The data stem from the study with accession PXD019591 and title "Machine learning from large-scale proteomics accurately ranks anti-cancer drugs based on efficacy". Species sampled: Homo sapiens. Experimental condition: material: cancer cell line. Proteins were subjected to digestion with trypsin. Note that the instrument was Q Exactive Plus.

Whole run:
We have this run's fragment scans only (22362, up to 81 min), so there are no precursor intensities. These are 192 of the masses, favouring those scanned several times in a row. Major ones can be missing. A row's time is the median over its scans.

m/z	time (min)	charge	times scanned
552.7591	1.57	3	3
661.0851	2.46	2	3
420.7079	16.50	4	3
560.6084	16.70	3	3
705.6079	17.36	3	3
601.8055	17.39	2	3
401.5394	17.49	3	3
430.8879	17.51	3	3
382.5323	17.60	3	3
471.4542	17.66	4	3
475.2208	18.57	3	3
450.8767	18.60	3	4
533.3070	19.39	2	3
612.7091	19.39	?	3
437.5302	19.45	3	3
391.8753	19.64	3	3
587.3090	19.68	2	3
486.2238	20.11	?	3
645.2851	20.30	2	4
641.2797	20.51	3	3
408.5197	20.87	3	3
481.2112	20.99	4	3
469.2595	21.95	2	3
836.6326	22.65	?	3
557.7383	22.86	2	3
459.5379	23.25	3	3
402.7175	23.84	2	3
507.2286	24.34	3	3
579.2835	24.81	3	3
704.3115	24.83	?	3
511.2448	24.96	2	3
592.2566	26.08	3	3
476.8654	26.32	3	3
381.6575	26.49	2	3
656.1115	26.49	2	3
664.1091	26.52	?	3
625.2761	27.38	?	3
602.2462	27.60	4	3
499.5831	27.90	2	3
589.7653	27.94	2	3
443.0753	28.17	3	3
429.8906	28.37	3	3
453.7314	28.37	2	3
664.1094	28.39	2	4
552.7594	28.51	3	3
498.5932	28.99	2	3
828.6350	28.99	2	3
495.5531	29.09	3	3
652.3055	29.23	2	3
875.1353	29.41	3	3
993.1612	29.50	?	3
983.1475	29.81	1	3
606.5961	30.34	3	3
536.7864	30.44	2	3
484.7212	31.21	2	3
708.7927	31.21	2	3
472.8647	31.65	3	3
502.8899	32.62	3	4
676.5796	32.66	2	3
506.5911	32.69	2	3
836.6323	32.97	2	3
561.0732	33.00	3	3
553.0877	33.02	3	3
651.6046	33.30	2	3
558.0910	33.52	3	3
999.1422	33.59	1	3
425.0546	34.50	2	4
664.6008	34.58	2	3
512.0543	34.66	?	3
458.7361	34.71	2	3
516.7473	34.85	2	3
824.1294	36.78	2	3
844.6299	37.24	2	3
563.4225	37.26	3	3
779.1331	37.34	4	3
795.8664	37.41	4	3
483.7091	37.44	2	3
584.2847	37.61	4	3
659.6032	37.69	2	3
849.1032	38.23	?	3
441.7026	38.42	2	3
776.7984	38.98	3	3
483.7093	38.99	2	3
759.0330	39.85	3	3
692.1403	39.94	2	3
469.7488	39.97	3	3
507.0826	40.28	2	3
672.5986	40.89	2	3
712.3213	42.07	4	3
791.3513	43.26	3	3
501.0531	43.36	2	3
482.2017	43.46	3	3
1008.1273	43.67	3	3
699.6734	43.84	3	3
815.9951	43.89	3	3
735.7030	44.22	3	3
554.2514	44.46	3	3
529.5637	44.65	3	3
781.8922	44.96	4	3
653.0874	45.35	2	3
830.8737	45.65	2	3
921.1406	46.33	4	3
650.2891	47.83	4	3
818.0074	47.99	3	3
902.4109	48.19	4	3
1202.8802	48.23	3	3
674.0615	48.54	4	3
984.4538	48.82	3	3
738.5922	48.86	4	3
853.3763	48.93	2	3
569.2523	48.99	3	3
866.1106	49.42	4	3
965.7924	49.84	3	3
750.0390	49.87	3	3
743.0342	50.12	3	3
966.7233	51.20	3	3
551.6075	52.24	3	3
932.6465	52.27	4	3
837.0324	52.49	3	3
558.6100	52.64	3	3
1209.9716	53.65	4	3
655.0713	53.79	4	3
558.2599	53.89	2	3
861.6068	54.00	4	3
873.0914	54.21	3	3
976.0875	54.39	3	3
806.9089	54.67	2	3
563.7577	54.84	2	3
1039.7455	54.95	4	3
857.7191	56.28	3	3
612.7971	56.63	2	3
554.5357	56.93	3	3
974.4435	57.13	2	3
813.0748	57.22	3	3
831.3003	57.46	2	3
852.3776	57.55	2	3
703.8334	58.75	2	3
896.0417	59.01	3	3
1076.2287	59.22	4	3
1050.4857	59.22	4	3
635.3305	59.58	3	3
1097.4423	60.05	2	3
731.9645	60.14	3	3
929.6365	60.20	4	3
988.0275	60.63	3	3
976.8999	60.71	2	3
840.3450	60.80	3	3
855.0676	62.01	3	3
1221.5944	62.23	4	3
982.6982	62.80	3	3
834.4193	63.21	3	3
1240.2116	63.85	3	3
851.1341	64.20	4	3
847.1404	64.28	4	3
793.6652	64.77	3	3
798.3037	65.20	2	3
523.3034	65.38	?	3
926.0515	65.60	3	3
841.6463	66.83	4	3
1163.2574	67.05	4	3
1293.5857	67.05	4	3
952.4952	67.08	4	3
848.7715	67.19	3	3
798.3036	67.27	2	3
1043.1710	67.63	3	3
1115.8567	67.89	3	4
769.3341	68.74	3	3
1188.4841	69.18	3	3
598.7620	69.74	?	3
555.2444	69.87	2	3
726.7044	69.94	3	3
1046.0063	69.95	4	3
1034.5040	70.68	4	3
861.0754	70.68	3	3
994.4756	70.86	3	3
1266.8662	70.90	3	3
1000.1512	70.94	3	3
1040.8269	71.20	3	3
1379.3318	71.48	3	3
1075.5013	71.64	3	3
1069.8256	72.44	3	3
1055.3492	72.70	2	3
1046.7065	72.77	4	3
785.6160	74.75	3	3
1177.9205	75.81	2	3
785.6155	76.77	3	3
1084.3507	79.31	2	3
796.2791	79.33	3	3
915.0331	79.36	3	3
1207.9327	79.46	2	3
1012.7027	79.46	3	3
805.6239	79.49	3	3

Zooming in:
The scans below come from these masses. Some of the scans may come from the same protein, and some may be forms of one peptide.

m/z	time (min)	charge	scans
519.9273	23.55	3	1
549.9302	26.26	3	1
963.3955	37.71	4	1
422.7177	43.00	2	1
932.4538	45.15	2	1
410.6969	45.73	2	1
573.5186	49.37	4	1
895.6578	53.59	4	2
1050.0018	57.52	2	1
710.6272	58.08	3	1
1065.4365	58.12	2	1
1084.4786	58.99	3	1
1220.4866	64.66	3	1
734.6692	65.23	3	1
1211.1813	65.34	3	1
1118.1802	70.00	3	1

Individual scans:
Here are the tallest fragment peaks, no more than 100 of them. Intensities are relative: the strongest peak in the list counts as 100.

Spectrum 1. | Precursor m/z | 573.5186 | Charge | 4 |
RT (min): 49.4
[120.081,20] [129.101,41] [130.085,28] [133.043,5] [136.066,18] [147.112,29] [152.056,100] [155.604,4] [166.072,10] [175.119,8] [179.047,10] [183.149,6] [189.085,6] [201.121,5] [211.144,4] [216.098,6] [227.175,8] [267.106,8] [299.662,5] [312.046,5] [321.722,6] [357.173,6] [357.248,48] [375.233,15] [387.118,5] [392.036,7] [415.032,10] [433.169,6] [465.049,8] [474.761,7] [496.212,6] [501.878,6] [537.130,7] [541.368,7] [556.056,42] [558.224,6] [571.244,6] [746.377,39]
Peak annotations: none made
Proposed sequence: unidentified

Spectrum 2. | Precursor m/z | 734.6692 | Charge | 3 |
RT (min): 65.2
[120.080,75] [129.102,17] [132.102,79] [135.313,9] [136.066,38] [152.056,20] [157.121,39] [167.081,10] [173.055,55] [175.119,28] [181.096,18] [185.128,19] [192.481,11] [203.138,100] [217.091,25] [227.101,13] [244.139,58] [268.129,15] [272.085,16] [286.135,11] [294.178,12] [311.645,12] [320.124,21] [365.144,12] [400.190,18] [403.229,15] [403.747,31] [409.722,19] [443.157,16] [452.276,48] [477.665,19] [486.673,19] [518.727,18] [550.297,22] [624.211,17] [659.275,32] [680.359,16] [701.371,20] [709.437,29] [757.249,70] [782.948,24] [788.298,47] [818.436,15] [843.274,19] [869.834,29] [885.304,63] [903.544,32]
Peak annotations:
132.102,y1
185.128,y2-18
203.138,y2
244.139,b2
400.190,b4-98
443.157,b8(2+)
477.665,b9-18(2+)
486.673,b9(2+)
624.211,b6-18
659.275,b7-98
757.249,b7
788.298,b15(2+)
885.304,b8
Proposed sequence: RSSS(+79.97)SGDQSSDSLNSPTLLAL
Assignment confidence: 0.35
Other candidates: RSS(+79.97)SSGDQSSDSLNSPTLLAL (confidence 0.30); RSSSS(+79.97)GDQSSDSLNSPTLLAL (confidence 0.15); RS(+79.97)SSSGDQSSDSLNSPTLLAL (confidence 0.05)
The doubt is over which residue is modified.
Source protein: Fos-related antigen 2 (FOSL2, P15408)

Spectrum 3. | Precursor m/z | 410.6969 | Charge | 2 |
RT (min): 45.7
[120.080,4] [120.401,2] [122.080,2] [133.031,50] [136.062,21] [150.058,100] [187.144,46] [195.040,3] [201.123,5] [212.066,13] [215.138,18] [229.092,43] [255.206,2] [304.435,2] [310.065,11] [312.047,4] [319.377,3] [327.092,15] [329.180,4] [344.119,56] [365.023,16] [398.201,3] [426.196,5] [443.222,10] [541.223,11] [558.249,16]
Peak annotations: none made
Proposed sequence: unidentified

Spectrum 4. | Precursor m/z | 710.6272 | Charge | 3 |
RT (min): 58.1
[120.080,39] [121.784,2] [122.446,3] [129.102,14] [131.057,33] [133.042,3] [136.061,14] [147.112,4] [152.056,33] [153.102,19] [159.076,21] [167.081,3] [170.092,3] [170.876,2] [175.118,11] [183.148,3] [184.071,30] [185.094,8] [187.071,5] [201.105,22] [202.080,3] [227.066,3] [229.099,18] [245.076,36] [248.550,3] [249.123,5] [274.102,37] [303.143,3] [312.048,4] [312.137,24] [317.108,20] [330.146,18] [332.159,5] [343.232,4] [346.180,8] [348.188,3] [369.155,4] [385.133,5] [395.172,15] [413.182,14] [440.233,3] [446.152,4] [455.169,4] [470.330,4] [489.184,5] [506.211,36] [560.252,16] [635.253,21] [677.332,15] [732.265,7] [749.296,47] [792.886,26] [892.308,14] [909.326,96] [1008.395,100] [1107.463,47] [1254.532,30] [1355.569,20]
Peak annotations:
120.080,immonium F
133.042,immonium C(cam)
159.076,internal AD-28
175.118,y1
184.071,b2-18
187.071,internal AD
201.105,internal PM-28
202.080,b2
227.066,internal DE-18
229.099,internal PM
245.076,internal DE
249.123,internal TF
312.137,internal PMT-18
317.108,b3
330.146,internal PMT
346.180,y3
348.188,internal TFV
446.152,b4
455.169,y7(2+)
489.184,y4-17
506.211,y4
635.253,y5
677.332,internal PMTTFV
732.265,y6-17
749.296,y6
892.308,y7-17
909.326,y7
1008.395,y8
1107.463,y9
1254.532,y10
1355.569,y11
Proposed sequence: (+43.01)-SADEPMTTFVVC(+57.02)NEC(+57.02)GNR
Assignment confidence: 0.80
Source protein: Transcription elongation factor A protein 1 (TCEA1, P23193), if the peptide is right

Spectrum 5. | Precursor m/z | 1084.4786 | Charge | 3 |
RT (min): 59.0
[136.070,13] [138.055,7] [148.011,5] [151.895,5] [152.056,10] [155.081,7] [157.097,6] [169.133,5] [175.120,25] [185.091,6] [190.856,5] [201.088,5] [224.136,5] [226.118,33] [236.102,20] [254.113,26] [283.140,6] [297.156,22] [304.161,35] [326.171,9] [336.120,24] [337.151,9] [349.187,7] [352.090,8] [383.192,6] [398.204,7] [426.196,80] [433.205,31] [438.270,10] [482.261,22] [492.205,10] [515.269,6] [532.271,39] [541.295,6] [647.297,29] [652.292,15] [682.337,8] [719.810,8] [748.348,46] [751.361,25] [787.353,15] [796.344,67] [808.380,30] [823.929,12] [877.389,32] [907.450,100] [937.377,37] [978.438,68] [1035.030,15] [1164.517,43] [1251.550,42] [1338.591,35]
Peak annotations:
155.081,b2
157.097,internal VG
175.120,y1
185.091,internal PS
201.088,internal AE
226.118,b3
297.156,b4
304.161,y2
326.171,internal PEV
352.090,internal PSS(+79.97)
383.192,internal PEVG
398.204,a5
426.196,b5
433.205,y3
482.261,internal PEVGV
532.271,y4
647.297,y5
652.292,b7
748.348,y6
751.361,b8
796.344,y14-98(2+)
808.380,b9
877.389,y7
907.450,b10
937.377,y16(2+)
978.438,y8
1164.517,y9
1251.550,y10
1338.591,y11
Proposed sequence: PGAAEPEVGVPSSLSPSS(+79.97)PSSSWTETDVEER
Assignment confidence: 0.70
Other candidates: PGAAEPEVGVPSSLSPS(+79.97)SPSSSWTETDVEER (confidence 0.10); PGAAEPEVGVPSSLSPSSPS(+79.97)SSWTETDVEER (confidence 0.10)
The doubt is over which residue is modified.
Source protein: 2',5'-phosphodiesterase 12 (PDE12, Q6L8Q7)

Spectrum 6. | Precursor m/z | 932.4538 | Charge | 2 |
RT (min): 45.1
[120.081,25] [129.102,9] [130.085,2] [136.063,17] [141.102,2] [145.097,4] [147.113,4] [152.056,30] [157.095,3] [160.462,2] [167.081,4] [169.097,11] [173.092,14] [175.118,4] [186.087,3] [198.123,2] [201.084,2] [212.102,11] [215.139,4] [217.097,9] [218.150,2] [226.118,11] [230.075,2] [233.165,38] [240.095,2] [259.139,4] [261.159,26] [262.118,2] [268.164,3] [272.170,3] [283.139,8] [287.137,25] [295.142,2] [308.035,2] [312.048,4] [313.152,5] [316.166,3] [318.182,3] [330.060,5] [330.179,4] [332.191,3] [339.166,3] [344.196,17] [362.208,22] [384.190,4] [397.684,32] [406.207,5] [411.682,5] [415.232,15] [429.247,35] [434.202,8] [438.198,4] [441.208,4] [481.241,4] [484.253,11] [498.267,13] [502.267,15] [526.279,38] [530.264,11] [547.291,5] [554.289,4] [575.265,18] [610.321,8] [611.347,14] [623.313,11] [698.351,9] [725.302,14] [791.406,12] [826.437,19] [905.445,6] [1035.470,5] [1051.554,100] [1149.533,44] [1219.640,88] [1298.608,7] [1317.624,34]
Peak annotations:
120.081,immonium F
129.102,y1-18
130.085,y1-17
141.102,internal PA-28
145.097,internal TA-28
147.113,y1
169.097,internal PA
173.092,internal TA
186.087,internal AN
198.123,internal PQ-28
212.102,internal NP
215.139,internal IT
218.150,y2
226.118,internal PQ
233.165,a2
261.159,b2
283.139,internal ANP
287.137,internal TAN
295.142,internal PQS-18
313.152,internal PQS
332.191,y3
344.196,b3-18
362.208,b3
384.190,internal TANP
415.232,b4-18
429.247,y4
441.208,internal PQSQ
481.241,internal PAPQS
498.267,y5-98
526.279,y10-98(2+)
530.264,b5-17
547.291,b5
575.265,y10(2+)
610.321,y12-98(2+)
611.347,y6-98
698.351,b7-17
826.437,y8-98
1051.554,y10-98
1149.533,y10
1219.640,y12-98
1317.624,y12
Proposed sequence: FITANPAPQSQLS(+79.97)PNAK
Assignment confidence: 0.99
Source protein: Protein Tob2 (TOB2, Q14106)

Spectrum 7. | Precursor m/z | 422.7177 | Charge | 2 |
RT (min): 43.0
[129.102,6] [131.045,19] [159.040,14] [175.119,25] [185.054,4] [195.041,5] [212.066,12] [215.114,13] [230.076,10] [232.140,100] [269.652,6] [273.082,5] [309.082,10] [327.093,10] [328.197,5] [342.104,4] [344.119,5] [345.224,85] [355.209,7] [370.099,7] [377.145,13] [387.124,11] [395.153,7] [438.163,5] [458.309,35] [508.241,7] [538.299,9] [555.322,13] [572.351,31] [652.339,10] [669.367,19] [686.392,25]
Peak annotations:
131.045,a1
159.040,b1
175.119,y1
215.114,y2-17
232.140,y2
273.082,b2
328.197,y3-17
345.224,y3
370.099,b3-17
387.124,b3
458.309,y4
555.322,y5-17
572.351,y5
669.367,y6-17
686.392,y6
Proposed sequence: (+43.01)-DNNLLGR
Assignment confidence: 0.90
Source protein: Heat shock 70 kDa protein 1A (HSPA1A, P0DMV8) (or a close relative)

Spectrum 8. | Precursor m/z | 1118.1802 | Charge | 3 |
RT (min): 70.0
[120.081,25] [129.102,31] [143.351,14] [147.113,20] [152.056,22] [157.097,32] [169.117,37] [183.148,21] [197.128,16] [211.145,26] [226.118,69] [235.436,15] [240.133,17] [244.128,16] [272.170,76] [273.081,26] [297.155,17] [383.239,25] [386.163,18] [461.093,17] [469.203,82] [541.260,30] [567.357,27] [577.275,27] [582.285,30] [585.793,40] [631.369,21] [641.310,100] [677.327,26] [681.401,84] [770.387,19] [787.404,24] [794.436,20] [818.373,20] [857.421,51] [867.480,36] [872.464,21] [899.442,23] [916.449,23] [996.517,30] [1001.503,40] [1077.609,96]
Peak annotations:
120.081,immonium F
129.102,y1-18
147.113,y1
297.155,internal PQA
383.239,y3
541.260,internal PSNLE
567.357,y5
681.401,y6
770.387,b7-17
787.404,b7
867.480,y7
899.442,y16-18(2+)
916.449,b8
1077.609,y9
Proposed sequence: FPSNLEVEAS(+79.97)PQASSAEVNAS(+79.97)PLWNLAHVK
Assignment confidence: 0.40
Other candidates: FPSNLEVEASPQASS(+79.97)AEVNAS(+79.97)PLWNLAHVK (confidence 0.20); FPSNLEVEASPQAS(+79.97)SAEVNAS(+79.97)PLWNLAHVK (confidence 0.10); FPSNLEVEAS(+79.97)PQAS(+79.97)SAEVNASPLWNLAHVK (confidence 0.10)
The doubt is over which residue is modified.
Source protein: STAGA complex 65 subunit gamma (SUPT7L, O94864), if the peptide is right

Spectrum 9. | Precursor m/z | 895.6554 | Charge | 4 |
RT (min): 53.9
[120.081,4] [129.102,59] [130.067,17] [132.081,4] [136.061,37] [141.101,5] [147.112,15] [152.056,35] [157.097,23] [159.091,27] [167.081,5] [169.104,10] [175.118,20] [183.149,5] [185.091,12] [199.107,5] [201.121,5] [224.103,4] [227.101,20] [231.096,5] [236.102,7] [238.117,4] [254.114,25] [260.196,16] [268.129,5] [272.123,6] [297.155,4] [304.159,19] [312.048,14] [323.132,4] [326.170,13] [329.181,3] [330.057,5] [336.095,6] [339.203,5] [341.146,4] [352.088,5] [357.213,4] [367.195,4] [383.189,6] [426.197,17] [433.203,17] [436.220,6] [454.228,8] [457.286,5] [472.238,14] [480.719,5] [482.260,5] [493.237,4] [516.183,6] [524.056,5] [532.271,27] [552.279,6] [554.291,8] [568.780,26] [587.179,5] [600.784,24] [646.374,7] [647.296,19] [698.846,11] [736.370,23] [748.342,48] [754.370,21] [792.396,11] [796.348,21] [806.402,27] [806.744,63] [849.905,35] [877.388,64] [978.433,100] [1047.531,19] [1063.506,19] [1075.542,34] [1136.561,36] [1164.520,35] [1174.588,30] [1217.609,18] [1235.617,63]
Peak annotations:
129.102,internal VG-28
157.097,internal VG
159.091,immonium W
167.081,internal PS-18
175.118,y1
185.091,internal PS
199.107,internal EP-28
201.121,internal SL
227.101,internal EP
231.096,internal TE
254.114,internal AAE-18
272.123,internal AAE
297.155,internal PGAA
304.159,y2
326.170,internal PEV
329.181,b3
352.088,internal PSS(+79.97)
383.189,internal PEVG
426.197,internal PGAAE
433.203,y3
472.238,internal PSSLS
480.719,y8-18(2+)
482.260,internal PEVGV
532.271,y4
554.291,b6
568.780,b12(2+)
647.296,y5
748.342,y6
754.370,b8
796.348,y14-98(2+)
877.388,y7
978.433,y8
1136.561,b12
1164.520,y9
1217.609,b13-18
1235.617,b13
Proposed sequence: EAKPGAAEPEVGVPSSLSPSS(+79.97)PSSSWTETDVEER
Assignment confidence: 0.50
Other candidates: EAKPGAAEPEVGVPSSLS(+79.97)PSSPSSSWTETDVEER (confidence 0.15); EAKPGAAEPEVGVPSSLSPSSPS(+79.97)SSWTETDVEER (confidence 0.10)
The doubt is over which residue is modified.
Source protein: 2',5'-phosphodiesterase 12 (PDE12, Q6L8Q7), if the peptide is right

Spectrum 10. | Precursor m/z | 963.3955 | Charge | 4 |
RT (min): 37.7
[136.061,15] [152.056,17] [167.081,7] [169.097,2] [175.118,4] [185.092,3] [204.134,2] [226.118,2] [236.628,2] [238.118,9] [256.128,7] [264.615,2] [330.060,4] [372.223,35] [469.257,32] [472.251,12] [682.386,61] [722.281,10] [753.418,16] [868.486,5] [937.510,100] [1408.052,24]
Peak annotations:
167.081,internal PS-18
169.097,internal PA
175.118,y1
185.092,internal PS
236.628,y4(2+)
238.118,internal APS-18
256.128,internal APS
469.257,y9(2+)
472.251,y4
682.386,y6
722.281,b7
753.418,y7
937.510,y9
Proposed sequence: GDNPNSHPEPAPSC(+57.02)EREPS(+79.97)GDENC(+57.02)AEPSAPLPAER
Assignment confidence: 0.30
Other candidates: GDNPNSHPEPAPS(+79.97)C(+57.02)EREPSGDENC(+57.02)AEPSAPLPAER (confidence 0.30)
The doubt is over which residue is modified.
Source protein: Chromodomain-helicase-DNA-binding protein 6 (CHD6, Q8TD26), if the peptide is right

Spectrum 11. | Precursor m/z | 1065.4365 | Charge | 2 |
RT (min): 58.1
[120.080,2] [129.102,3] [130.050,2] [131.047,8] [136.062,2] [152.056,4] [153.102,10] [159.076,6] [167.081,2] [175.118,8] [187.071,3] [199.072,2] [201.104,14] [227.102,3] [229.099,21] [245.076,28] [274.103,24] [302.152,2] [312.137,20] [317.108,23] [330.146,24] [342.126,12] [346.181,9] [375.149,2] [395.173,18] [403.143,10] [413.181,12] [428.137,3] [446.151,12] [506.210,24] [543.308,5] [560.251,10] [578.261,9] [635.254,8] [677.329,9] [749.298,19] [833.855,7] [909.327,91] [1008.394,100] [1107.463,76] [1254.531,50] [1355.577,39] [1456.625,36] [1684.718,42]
Peak annotations:
120.080,immonium F
131.047,b1
159.076,internal AD-28
175.118,y1
187.071,internal AD
201.104,internal PM-28
227.102,internal EP
229.099,internal PM
245.076,internal DE
312.137,internal PMT-18
317.108,b3
330.146,internal PMT
342.126,internal DEP
346.181,y3
428.137,b4-18
446.151,b4
506.210,y4
578.261,internal PMTTF
635.254,y5
677.329,internal PMTTFV
749.298,y6
833.855,y14-18(2+)
909.327,y7
1008.394,y8
1107.463,y9
1254.531,y10
1355.577,y11
1456.625,y12
1684.718,y14
Proposed sequence: (+43.01)-SADEPMTTFVVC(+57.02)NEC(+57.02)GNR
Assignment confidence: 0.45
Source protein: Transcription elongation factor A protein 1 (TCEA1, P23193), if the peptide is right

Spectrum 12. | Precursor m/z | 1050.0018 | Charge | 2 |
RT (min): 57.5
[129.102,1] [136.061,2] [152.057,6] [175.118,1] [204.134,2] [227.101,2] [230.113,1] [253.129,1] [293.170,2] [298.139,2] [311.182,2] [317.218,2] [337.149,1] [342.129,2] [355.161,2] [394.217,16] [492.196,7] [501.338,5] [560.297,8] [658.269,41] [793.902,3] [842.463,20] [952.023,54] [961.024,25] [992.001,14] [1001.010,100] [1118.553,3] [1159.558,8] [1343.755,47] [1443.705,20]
Peak annotations:
129.102,y1-18
204.134,y2
227.101,internal PE
293.170,b3-18
311.182,b3
317.218,y3
342.129,internal PED
394.217,b4-98
492.196,b4
501.338,y5
658.269,b6-98
842.463,y8
1001.010,parent-98(2+)
1159.558,b11-98
1343.755,y13
Proposed sequence: GPRT(+79.97)PS(+79.97)PPPPIPEDIALGK
Assignment confidence: 0.90
Source protein: Zinc finger CCCH domain-containing protein 13 (ZC3H13, Q5T200)

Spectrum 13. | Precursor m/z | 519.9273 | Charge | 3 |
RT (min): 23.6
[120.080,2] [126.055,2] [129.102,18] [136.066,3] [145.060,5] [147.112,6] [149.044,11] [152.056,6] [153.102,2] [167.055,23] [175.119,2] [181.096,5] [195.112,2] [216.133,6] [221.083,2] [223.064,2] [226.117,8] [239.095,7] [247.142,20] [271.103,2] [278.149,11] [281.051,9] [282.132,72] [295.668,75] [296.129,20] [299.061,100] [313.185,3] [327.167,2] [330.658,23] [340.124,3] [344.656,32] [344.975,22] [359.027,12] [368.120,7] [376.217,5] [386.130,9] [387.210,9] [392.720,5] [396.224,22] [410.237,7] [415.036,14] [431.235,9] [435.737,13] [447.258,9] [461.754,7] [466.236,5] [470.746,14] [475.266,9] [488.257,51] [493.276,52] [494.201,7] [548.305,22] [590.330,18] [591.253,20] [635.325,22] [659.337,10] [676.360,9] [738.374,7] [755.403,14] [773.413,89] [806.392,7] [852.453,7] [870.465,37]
Peak annotations:
129.102,y1-18
147.112,y1
195.112,internal PP
216.133,b2
226.117,internal PQ
247.142,b5-98(2+)
295.668,b6-98(2+)
296.129,b5(2+)
327.167,internal PQT
344.656,b6(2+)
376.217,y3
387.210,y7(2+)
392.720,b8-98(2+)
396.224,b4-98
435.737,y8(2+)
447.258,y4
493.276,b5-98
494.201,b4
548.305,y5
590.330,b6-98
591.253,b5
659.337,y6-17
676.360,y6
755.403,y7-18
773.413,y7
852.453,y8-18
870.465,y8
Proposed sequence: SKT(+79.97)PPPPPQTAQTK
Assignment confidence: 0.90
Other candidates: S(+79.97)KTPPPPPQTAQTK (confidence 0.10)
The doubt is over which residue is modified.
Source protein: Adenomatous polyposis coli protein (APC, P25054)

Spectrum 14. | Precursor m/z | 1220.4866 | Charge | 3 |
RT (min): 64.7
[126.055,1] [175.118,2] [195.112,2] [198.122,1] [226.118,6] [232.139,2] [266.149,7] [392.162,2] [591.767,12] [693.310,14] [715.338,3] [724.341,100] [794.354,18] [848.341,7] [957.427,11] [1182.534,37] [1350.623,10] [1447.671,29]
Peak annotations: none made
Proposed sequence: unidentified

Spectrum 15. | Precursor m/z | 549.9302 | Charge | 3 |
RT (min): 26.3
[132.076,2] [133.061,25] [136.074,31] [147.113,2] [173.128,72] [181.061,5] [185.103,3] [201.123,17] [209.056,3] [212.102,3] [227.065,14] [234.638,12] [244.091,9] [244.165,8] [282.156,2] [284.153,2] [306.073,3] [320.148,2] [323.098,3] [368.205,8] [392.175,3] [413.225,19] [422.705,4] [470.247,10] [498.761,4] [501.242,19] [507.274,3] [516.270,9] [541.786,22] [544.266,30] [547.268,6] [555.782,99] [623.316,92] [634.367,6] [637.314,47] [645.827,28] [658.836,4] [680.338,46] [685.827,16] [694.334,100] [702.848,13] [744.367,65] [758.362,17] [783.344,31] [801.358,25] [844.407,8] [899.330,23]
Peak annotations: none made
Proposed sequence: no reliable match

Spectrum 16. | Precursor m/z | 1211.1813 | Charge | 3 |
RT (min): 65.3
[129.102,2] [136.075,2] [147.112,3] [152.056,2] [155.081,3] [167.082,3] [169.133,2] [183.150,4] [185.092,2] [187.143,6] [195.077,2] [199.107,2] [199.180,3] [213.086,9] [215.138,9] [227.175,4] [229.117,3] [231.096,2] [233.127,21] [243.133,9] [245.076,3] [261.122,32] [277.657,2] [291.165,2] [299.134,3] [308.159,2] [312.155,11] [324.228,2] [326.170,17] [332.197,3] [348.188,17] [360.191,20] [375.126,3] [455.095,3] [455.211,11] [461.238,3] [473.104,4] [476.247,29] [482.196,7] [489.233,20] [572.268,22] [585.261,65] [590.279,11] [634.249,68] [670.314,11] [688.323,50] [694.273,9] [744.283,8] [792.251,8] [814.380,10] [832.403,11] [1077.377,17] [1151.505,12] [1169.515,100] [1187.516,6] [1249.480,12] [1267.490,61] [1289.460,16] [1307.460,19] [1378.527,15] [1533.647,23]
Peak annotations:
129.102,y1-18
136.075,immonium Y
147.112,y1
155.081,internal PG
185.092,internal PD-28
187.143,internal TL-28
199.107,internal TP
199.180,a2
213.086,internal PD
215.138,internal TL
227.175,b2
229.117,internal LD
231.096,internal ET
233.127,internal PY-28
243.133,internal LE
245.076,internal DE
261.122,internal PY
291.165,y3
299.134,internal PGGS
324.228,b3
326.170,internal PLD
348.188,y4
360.191,internal PYV
455.211,internal PLDE
461.238,internal TPYV
476.247,y6
489.233,internal PYVE
585.261,y15-98(2+)
590.279,internal PYVET
634.249,y15(2+)
670.314,y8-18
688.323,y8
744.283,internal PLDEEC(+57.02)
1169.515,y15-98
1249.480,y15-18
1267.490,y15
1378.527,y16-18
1533.647,b13
Proposed sequence: LIPLDEEC(+57.02)SMDETPYVETLEPGGSGGS(+79.97)PDGAGGSK
Assignment confidence: 0.85
Source protein: Serine/threonine-protein phosphatase 1 regulatory subunit 10 (PPP1R10, Q96QC0)

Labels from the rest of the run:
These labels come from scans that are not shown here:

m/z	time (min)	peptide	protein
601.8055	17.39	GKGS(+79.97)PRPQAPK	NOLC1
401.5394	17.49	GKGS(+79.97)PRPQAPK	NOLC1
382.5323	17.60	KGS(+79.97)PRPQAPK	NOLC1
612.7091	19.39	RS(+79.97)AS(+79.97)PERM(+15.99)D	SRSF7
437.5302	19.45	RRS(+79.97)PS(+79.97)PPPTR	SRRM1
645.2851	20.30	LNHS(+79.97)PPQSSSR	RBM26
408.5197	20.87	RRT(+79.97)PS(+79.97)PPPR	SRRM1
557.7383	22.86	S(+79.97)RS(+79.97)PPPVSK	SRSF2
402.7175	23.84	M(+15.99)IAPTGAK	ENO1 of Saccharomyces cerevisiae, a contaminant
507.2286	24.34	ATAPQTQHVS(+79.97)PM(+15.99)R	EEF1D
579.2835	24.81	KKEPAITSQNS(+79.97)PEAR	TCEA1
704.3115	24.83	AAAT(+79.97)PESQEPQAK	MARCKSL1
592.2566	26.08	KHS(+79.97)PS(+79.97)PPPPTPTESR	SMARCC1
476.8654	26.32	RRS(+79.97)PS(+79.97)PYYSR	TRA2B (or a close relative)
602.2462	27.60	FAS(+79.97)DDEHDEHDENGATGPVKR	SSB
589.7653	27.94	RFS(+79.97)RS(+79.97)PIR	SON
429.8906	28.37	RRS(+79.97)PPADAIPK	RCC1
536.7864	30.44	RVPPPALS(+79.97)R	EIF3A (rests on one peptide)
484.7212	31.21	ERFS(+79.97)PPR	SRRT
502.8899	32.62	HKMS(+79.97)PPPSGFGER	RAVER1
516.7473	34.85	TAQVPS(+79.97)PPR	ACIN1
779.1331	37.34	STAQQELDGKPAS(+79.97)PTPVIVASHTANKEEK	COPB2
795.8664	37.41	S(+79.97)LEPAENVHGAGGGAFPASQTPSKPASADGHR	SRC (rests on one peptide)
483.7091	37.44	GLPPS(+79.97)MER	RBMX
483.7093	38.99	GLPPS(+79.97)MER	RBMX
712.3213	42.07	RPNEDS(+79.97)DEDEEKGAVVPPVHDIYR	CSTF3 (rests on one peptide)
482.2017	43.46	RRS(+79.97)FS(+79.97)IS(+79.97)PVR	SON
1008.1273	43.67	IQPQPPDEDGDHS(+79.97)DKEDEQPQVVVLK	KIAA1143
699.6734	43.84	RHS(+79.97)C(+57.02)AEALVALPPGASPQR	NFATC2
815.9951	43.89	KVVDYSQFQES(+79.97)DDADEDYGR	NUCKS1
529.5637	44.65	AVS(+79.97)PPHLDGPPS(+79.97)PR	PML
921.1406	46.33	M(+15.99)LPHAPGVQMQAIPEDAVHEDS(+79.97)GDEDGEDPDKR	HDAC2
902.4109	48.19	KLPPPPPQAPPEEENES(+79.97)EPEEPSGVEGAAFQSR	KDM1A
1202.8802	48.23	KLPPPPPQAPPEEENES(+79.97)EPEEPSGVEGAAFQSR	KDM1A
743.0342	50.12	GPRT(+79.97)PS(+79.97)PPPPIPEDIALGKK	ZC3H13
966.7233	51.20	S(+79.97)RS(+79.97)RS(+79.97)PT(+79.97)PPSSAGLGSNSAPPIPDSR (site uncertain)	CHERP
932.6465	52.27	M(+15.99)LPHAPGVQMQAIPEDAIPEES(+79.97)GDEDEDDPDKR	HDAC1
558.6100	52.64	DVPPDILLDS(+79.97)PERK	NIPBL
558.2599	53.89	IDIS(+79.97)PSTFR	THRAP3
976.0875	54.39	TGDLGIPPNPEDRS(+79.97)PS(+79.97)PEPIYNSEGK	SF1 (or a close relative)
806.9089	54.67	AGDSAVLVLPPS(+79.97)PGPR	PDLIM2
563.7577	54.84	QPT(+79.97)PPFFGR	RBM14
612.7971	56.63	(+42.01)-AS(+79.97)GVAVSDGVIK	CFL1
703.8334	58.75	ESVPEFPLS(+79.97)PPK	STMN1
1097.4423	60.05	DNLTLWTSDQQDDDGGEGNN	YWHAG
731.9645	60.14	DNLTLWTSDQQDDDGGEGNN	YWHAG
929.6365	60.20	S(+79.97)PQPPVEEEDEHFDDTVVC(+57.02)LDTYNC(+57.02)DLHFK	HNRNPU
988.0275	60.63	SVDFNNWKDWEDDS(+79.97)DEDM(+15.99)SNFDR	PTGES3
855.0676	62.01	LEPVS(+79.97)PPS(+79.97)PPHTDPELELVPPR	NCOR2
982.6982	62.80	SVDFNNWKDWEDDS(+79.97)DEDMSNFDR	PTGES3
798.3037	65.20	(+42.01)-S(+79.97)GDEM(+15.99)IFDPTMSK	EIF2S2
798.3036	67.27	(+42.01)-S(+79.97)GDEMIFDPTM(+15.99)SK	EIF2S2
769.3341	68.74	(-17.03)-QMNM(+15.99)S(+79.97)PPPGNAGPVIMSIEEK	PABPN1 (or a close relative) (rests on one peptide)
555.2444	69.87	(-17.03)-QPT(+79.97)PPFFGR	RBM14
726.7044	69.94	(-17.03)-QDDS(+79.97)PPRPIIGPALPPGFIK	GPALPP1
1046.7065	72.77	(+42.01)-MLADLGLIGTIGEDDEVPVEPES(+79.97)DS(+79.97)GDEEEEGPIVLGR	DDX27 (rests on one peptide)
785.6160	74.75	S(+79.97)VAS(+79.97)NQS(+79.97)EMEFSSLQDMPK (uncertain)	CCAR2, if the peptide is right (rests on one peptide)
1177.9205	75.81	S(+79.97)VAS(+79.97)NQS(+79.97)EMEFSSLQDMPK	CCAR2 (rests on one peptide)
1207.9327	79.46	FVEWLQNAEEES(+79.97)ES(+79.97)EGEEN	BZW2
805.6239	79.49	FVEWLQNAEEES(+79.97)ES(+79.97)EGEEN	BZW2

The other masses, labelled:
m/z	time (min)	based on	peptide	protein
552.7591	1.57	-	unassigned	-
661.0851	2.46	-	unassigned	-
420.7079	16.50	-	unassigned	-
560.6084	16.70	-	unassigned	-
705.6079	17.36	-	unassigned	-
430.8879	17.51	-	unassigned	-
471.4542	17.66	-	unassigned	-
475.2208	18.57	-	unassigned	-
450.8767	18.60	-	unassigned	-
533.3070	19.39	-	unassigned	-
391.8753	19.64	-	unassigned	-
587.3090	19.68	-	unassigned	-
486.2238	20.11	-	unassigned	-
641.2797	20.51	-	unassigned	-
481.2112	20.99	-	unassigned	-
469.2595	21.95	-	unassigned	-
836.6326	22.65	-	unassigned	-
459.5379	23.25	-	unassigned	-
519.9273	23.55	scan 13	SKT(+79.97)PPPPPQTAQTK (site uncertain)	APC
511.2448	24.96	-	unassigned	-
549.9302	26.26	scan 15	unassigned	-
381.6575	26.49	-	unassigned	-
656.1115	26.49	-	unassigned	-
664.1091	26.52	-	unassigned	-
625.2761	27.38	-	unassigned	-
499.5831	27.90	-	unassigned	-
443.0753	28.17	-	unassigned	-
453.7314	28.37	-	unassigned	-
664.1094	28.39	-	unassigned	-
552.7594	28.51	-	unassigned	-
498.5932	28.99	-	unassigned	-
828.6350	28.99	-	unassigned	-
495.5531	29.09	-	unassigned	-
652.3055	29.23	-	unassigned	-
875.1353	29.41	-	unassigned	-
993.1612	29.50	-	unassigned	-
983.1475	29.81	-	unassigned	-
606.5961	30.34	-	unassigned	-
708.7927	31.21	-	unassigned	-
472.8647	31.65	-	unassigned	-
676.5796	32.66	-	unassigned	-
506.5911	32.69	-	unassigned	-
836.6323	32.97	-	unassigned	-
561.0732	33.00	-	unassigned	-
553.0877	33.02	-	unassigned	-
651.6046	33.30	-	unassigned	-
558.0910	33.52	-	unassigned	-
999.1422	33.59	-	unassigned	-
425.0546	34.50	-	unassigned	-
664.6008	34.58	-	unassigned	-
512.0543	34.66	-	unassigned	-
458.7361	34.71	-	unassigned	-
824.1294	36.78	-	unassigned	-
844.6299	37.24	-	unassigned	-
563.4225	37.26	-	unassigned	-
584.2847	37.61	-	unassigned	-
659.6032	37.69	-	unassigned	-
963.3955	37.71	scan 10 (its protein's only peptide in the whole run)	GDNPNSHPEPAPSC(+57.02)EREPS(+79.97)GDENC(+57.02)AEPSAPLPAER (only a guess)	CHD6, if the peptide is right (rests on one peptide)
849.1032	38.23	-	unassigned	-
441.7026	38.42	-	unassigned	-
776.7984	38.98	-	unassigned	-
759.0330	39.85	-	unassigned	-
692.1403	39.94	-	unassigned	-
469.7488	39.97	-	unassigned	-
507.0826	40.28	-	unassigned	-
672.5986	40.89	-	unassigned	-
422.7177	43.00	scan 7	(+43.01)-DNNLLGR	HSPA1A (or a close relative)
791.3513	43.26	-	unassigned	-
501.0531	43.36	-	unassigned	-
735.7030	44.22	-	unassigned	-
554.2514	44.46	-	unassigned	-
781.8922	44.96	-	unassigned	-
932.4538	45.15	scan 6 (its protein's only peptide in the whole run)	FITANPAPQSQLS(+79.97)PNAK	TOB2 (rests on one peptide)
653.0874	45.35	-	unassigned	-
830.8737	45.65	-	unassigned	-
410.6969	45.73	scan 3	unassigned	-
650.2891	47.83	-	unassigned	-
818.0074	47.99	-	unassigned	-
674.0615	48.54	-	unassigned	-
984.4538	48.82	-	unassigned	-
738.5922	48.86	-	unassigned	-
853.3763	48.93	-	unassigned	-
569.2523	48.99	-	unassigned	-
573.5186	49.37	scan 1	unassigned	-
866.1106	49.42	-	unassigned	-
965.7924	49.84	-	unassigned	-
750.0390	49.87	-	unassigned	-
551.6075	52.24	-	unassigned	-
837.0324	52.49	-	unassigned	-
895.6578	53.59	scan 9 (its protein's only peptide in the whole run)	EAKPGAAEPEVGVPSSLSPSS(+79.97)PSSSWTETDVEER (uncertain)	PDE12, if the peptide is right (rests on one peptide)
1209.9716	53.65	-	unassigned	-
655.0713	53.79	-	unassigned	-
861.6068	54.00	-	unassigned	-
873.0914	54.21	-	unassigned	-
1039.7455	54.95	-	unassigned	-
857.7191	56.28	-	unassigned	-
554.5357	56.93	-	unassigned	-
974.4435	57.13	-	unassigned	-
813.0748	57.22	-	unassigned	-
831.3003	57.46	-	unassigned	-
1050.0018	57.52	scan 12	GPRT(+79.97)PS(+79.97)PPPPIPEDIALGK	ZC3H13
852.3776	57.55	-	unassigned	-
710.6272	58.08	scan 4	(+43.01)-SADEPMTTFVVC(+57.02)NEC(+57.02)GNR (uncertain)	TCEA1, if the peptide is right
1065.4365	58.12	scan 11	(+43.01)-SADEPMTTFVVC(+57.02)NEC(+57.02)GNR (only a guess)	TCEA1, if the peptide is right
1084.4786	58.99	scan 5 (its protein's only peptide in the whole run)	PGAAEPEVGVPSSLSPSS(+79.97)PSSSWTETDVEER (site uncertain)	PDE12 (rests on one peptide)
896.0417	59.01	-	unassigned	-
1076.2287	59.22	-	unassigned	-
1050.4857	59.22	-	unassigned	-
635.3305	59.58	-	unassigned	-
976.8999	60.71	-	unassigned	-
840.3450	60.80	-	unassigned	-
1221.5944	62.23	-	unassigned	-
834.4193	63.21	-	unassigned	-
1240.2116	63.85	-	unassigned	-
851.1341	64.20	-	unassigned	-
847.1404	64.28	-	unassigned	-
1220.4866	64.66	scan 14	unassigned	-
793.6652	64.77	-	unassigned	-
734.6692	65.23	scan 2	RSSS(+79.97)SGDQSSDSLNSPTLLAL (site uncertain)	FOSL2
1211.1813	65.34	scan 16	LIPLDEEC(+57.02)SMDETPYVETLEPGGSGGS(+79.97)PDGAGGSK	PPP1R10
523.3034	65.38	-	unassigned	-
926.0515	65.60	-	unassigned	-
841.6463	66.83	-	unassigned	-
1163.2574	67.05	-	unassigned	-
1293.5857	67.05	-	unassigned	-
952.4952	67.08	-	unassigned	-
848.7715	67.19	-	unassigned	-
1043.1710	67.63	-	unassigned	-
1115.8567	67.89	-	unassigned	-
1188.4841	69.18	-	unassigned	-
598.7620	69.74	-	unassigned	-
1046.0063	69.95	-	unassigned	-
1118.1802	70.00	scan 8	FPSNLEVEAS(+79.97)PQASSAEVNAS(+79.97)PLWNLAHVK (only a guess)	SUPT7L, if the peptide is right
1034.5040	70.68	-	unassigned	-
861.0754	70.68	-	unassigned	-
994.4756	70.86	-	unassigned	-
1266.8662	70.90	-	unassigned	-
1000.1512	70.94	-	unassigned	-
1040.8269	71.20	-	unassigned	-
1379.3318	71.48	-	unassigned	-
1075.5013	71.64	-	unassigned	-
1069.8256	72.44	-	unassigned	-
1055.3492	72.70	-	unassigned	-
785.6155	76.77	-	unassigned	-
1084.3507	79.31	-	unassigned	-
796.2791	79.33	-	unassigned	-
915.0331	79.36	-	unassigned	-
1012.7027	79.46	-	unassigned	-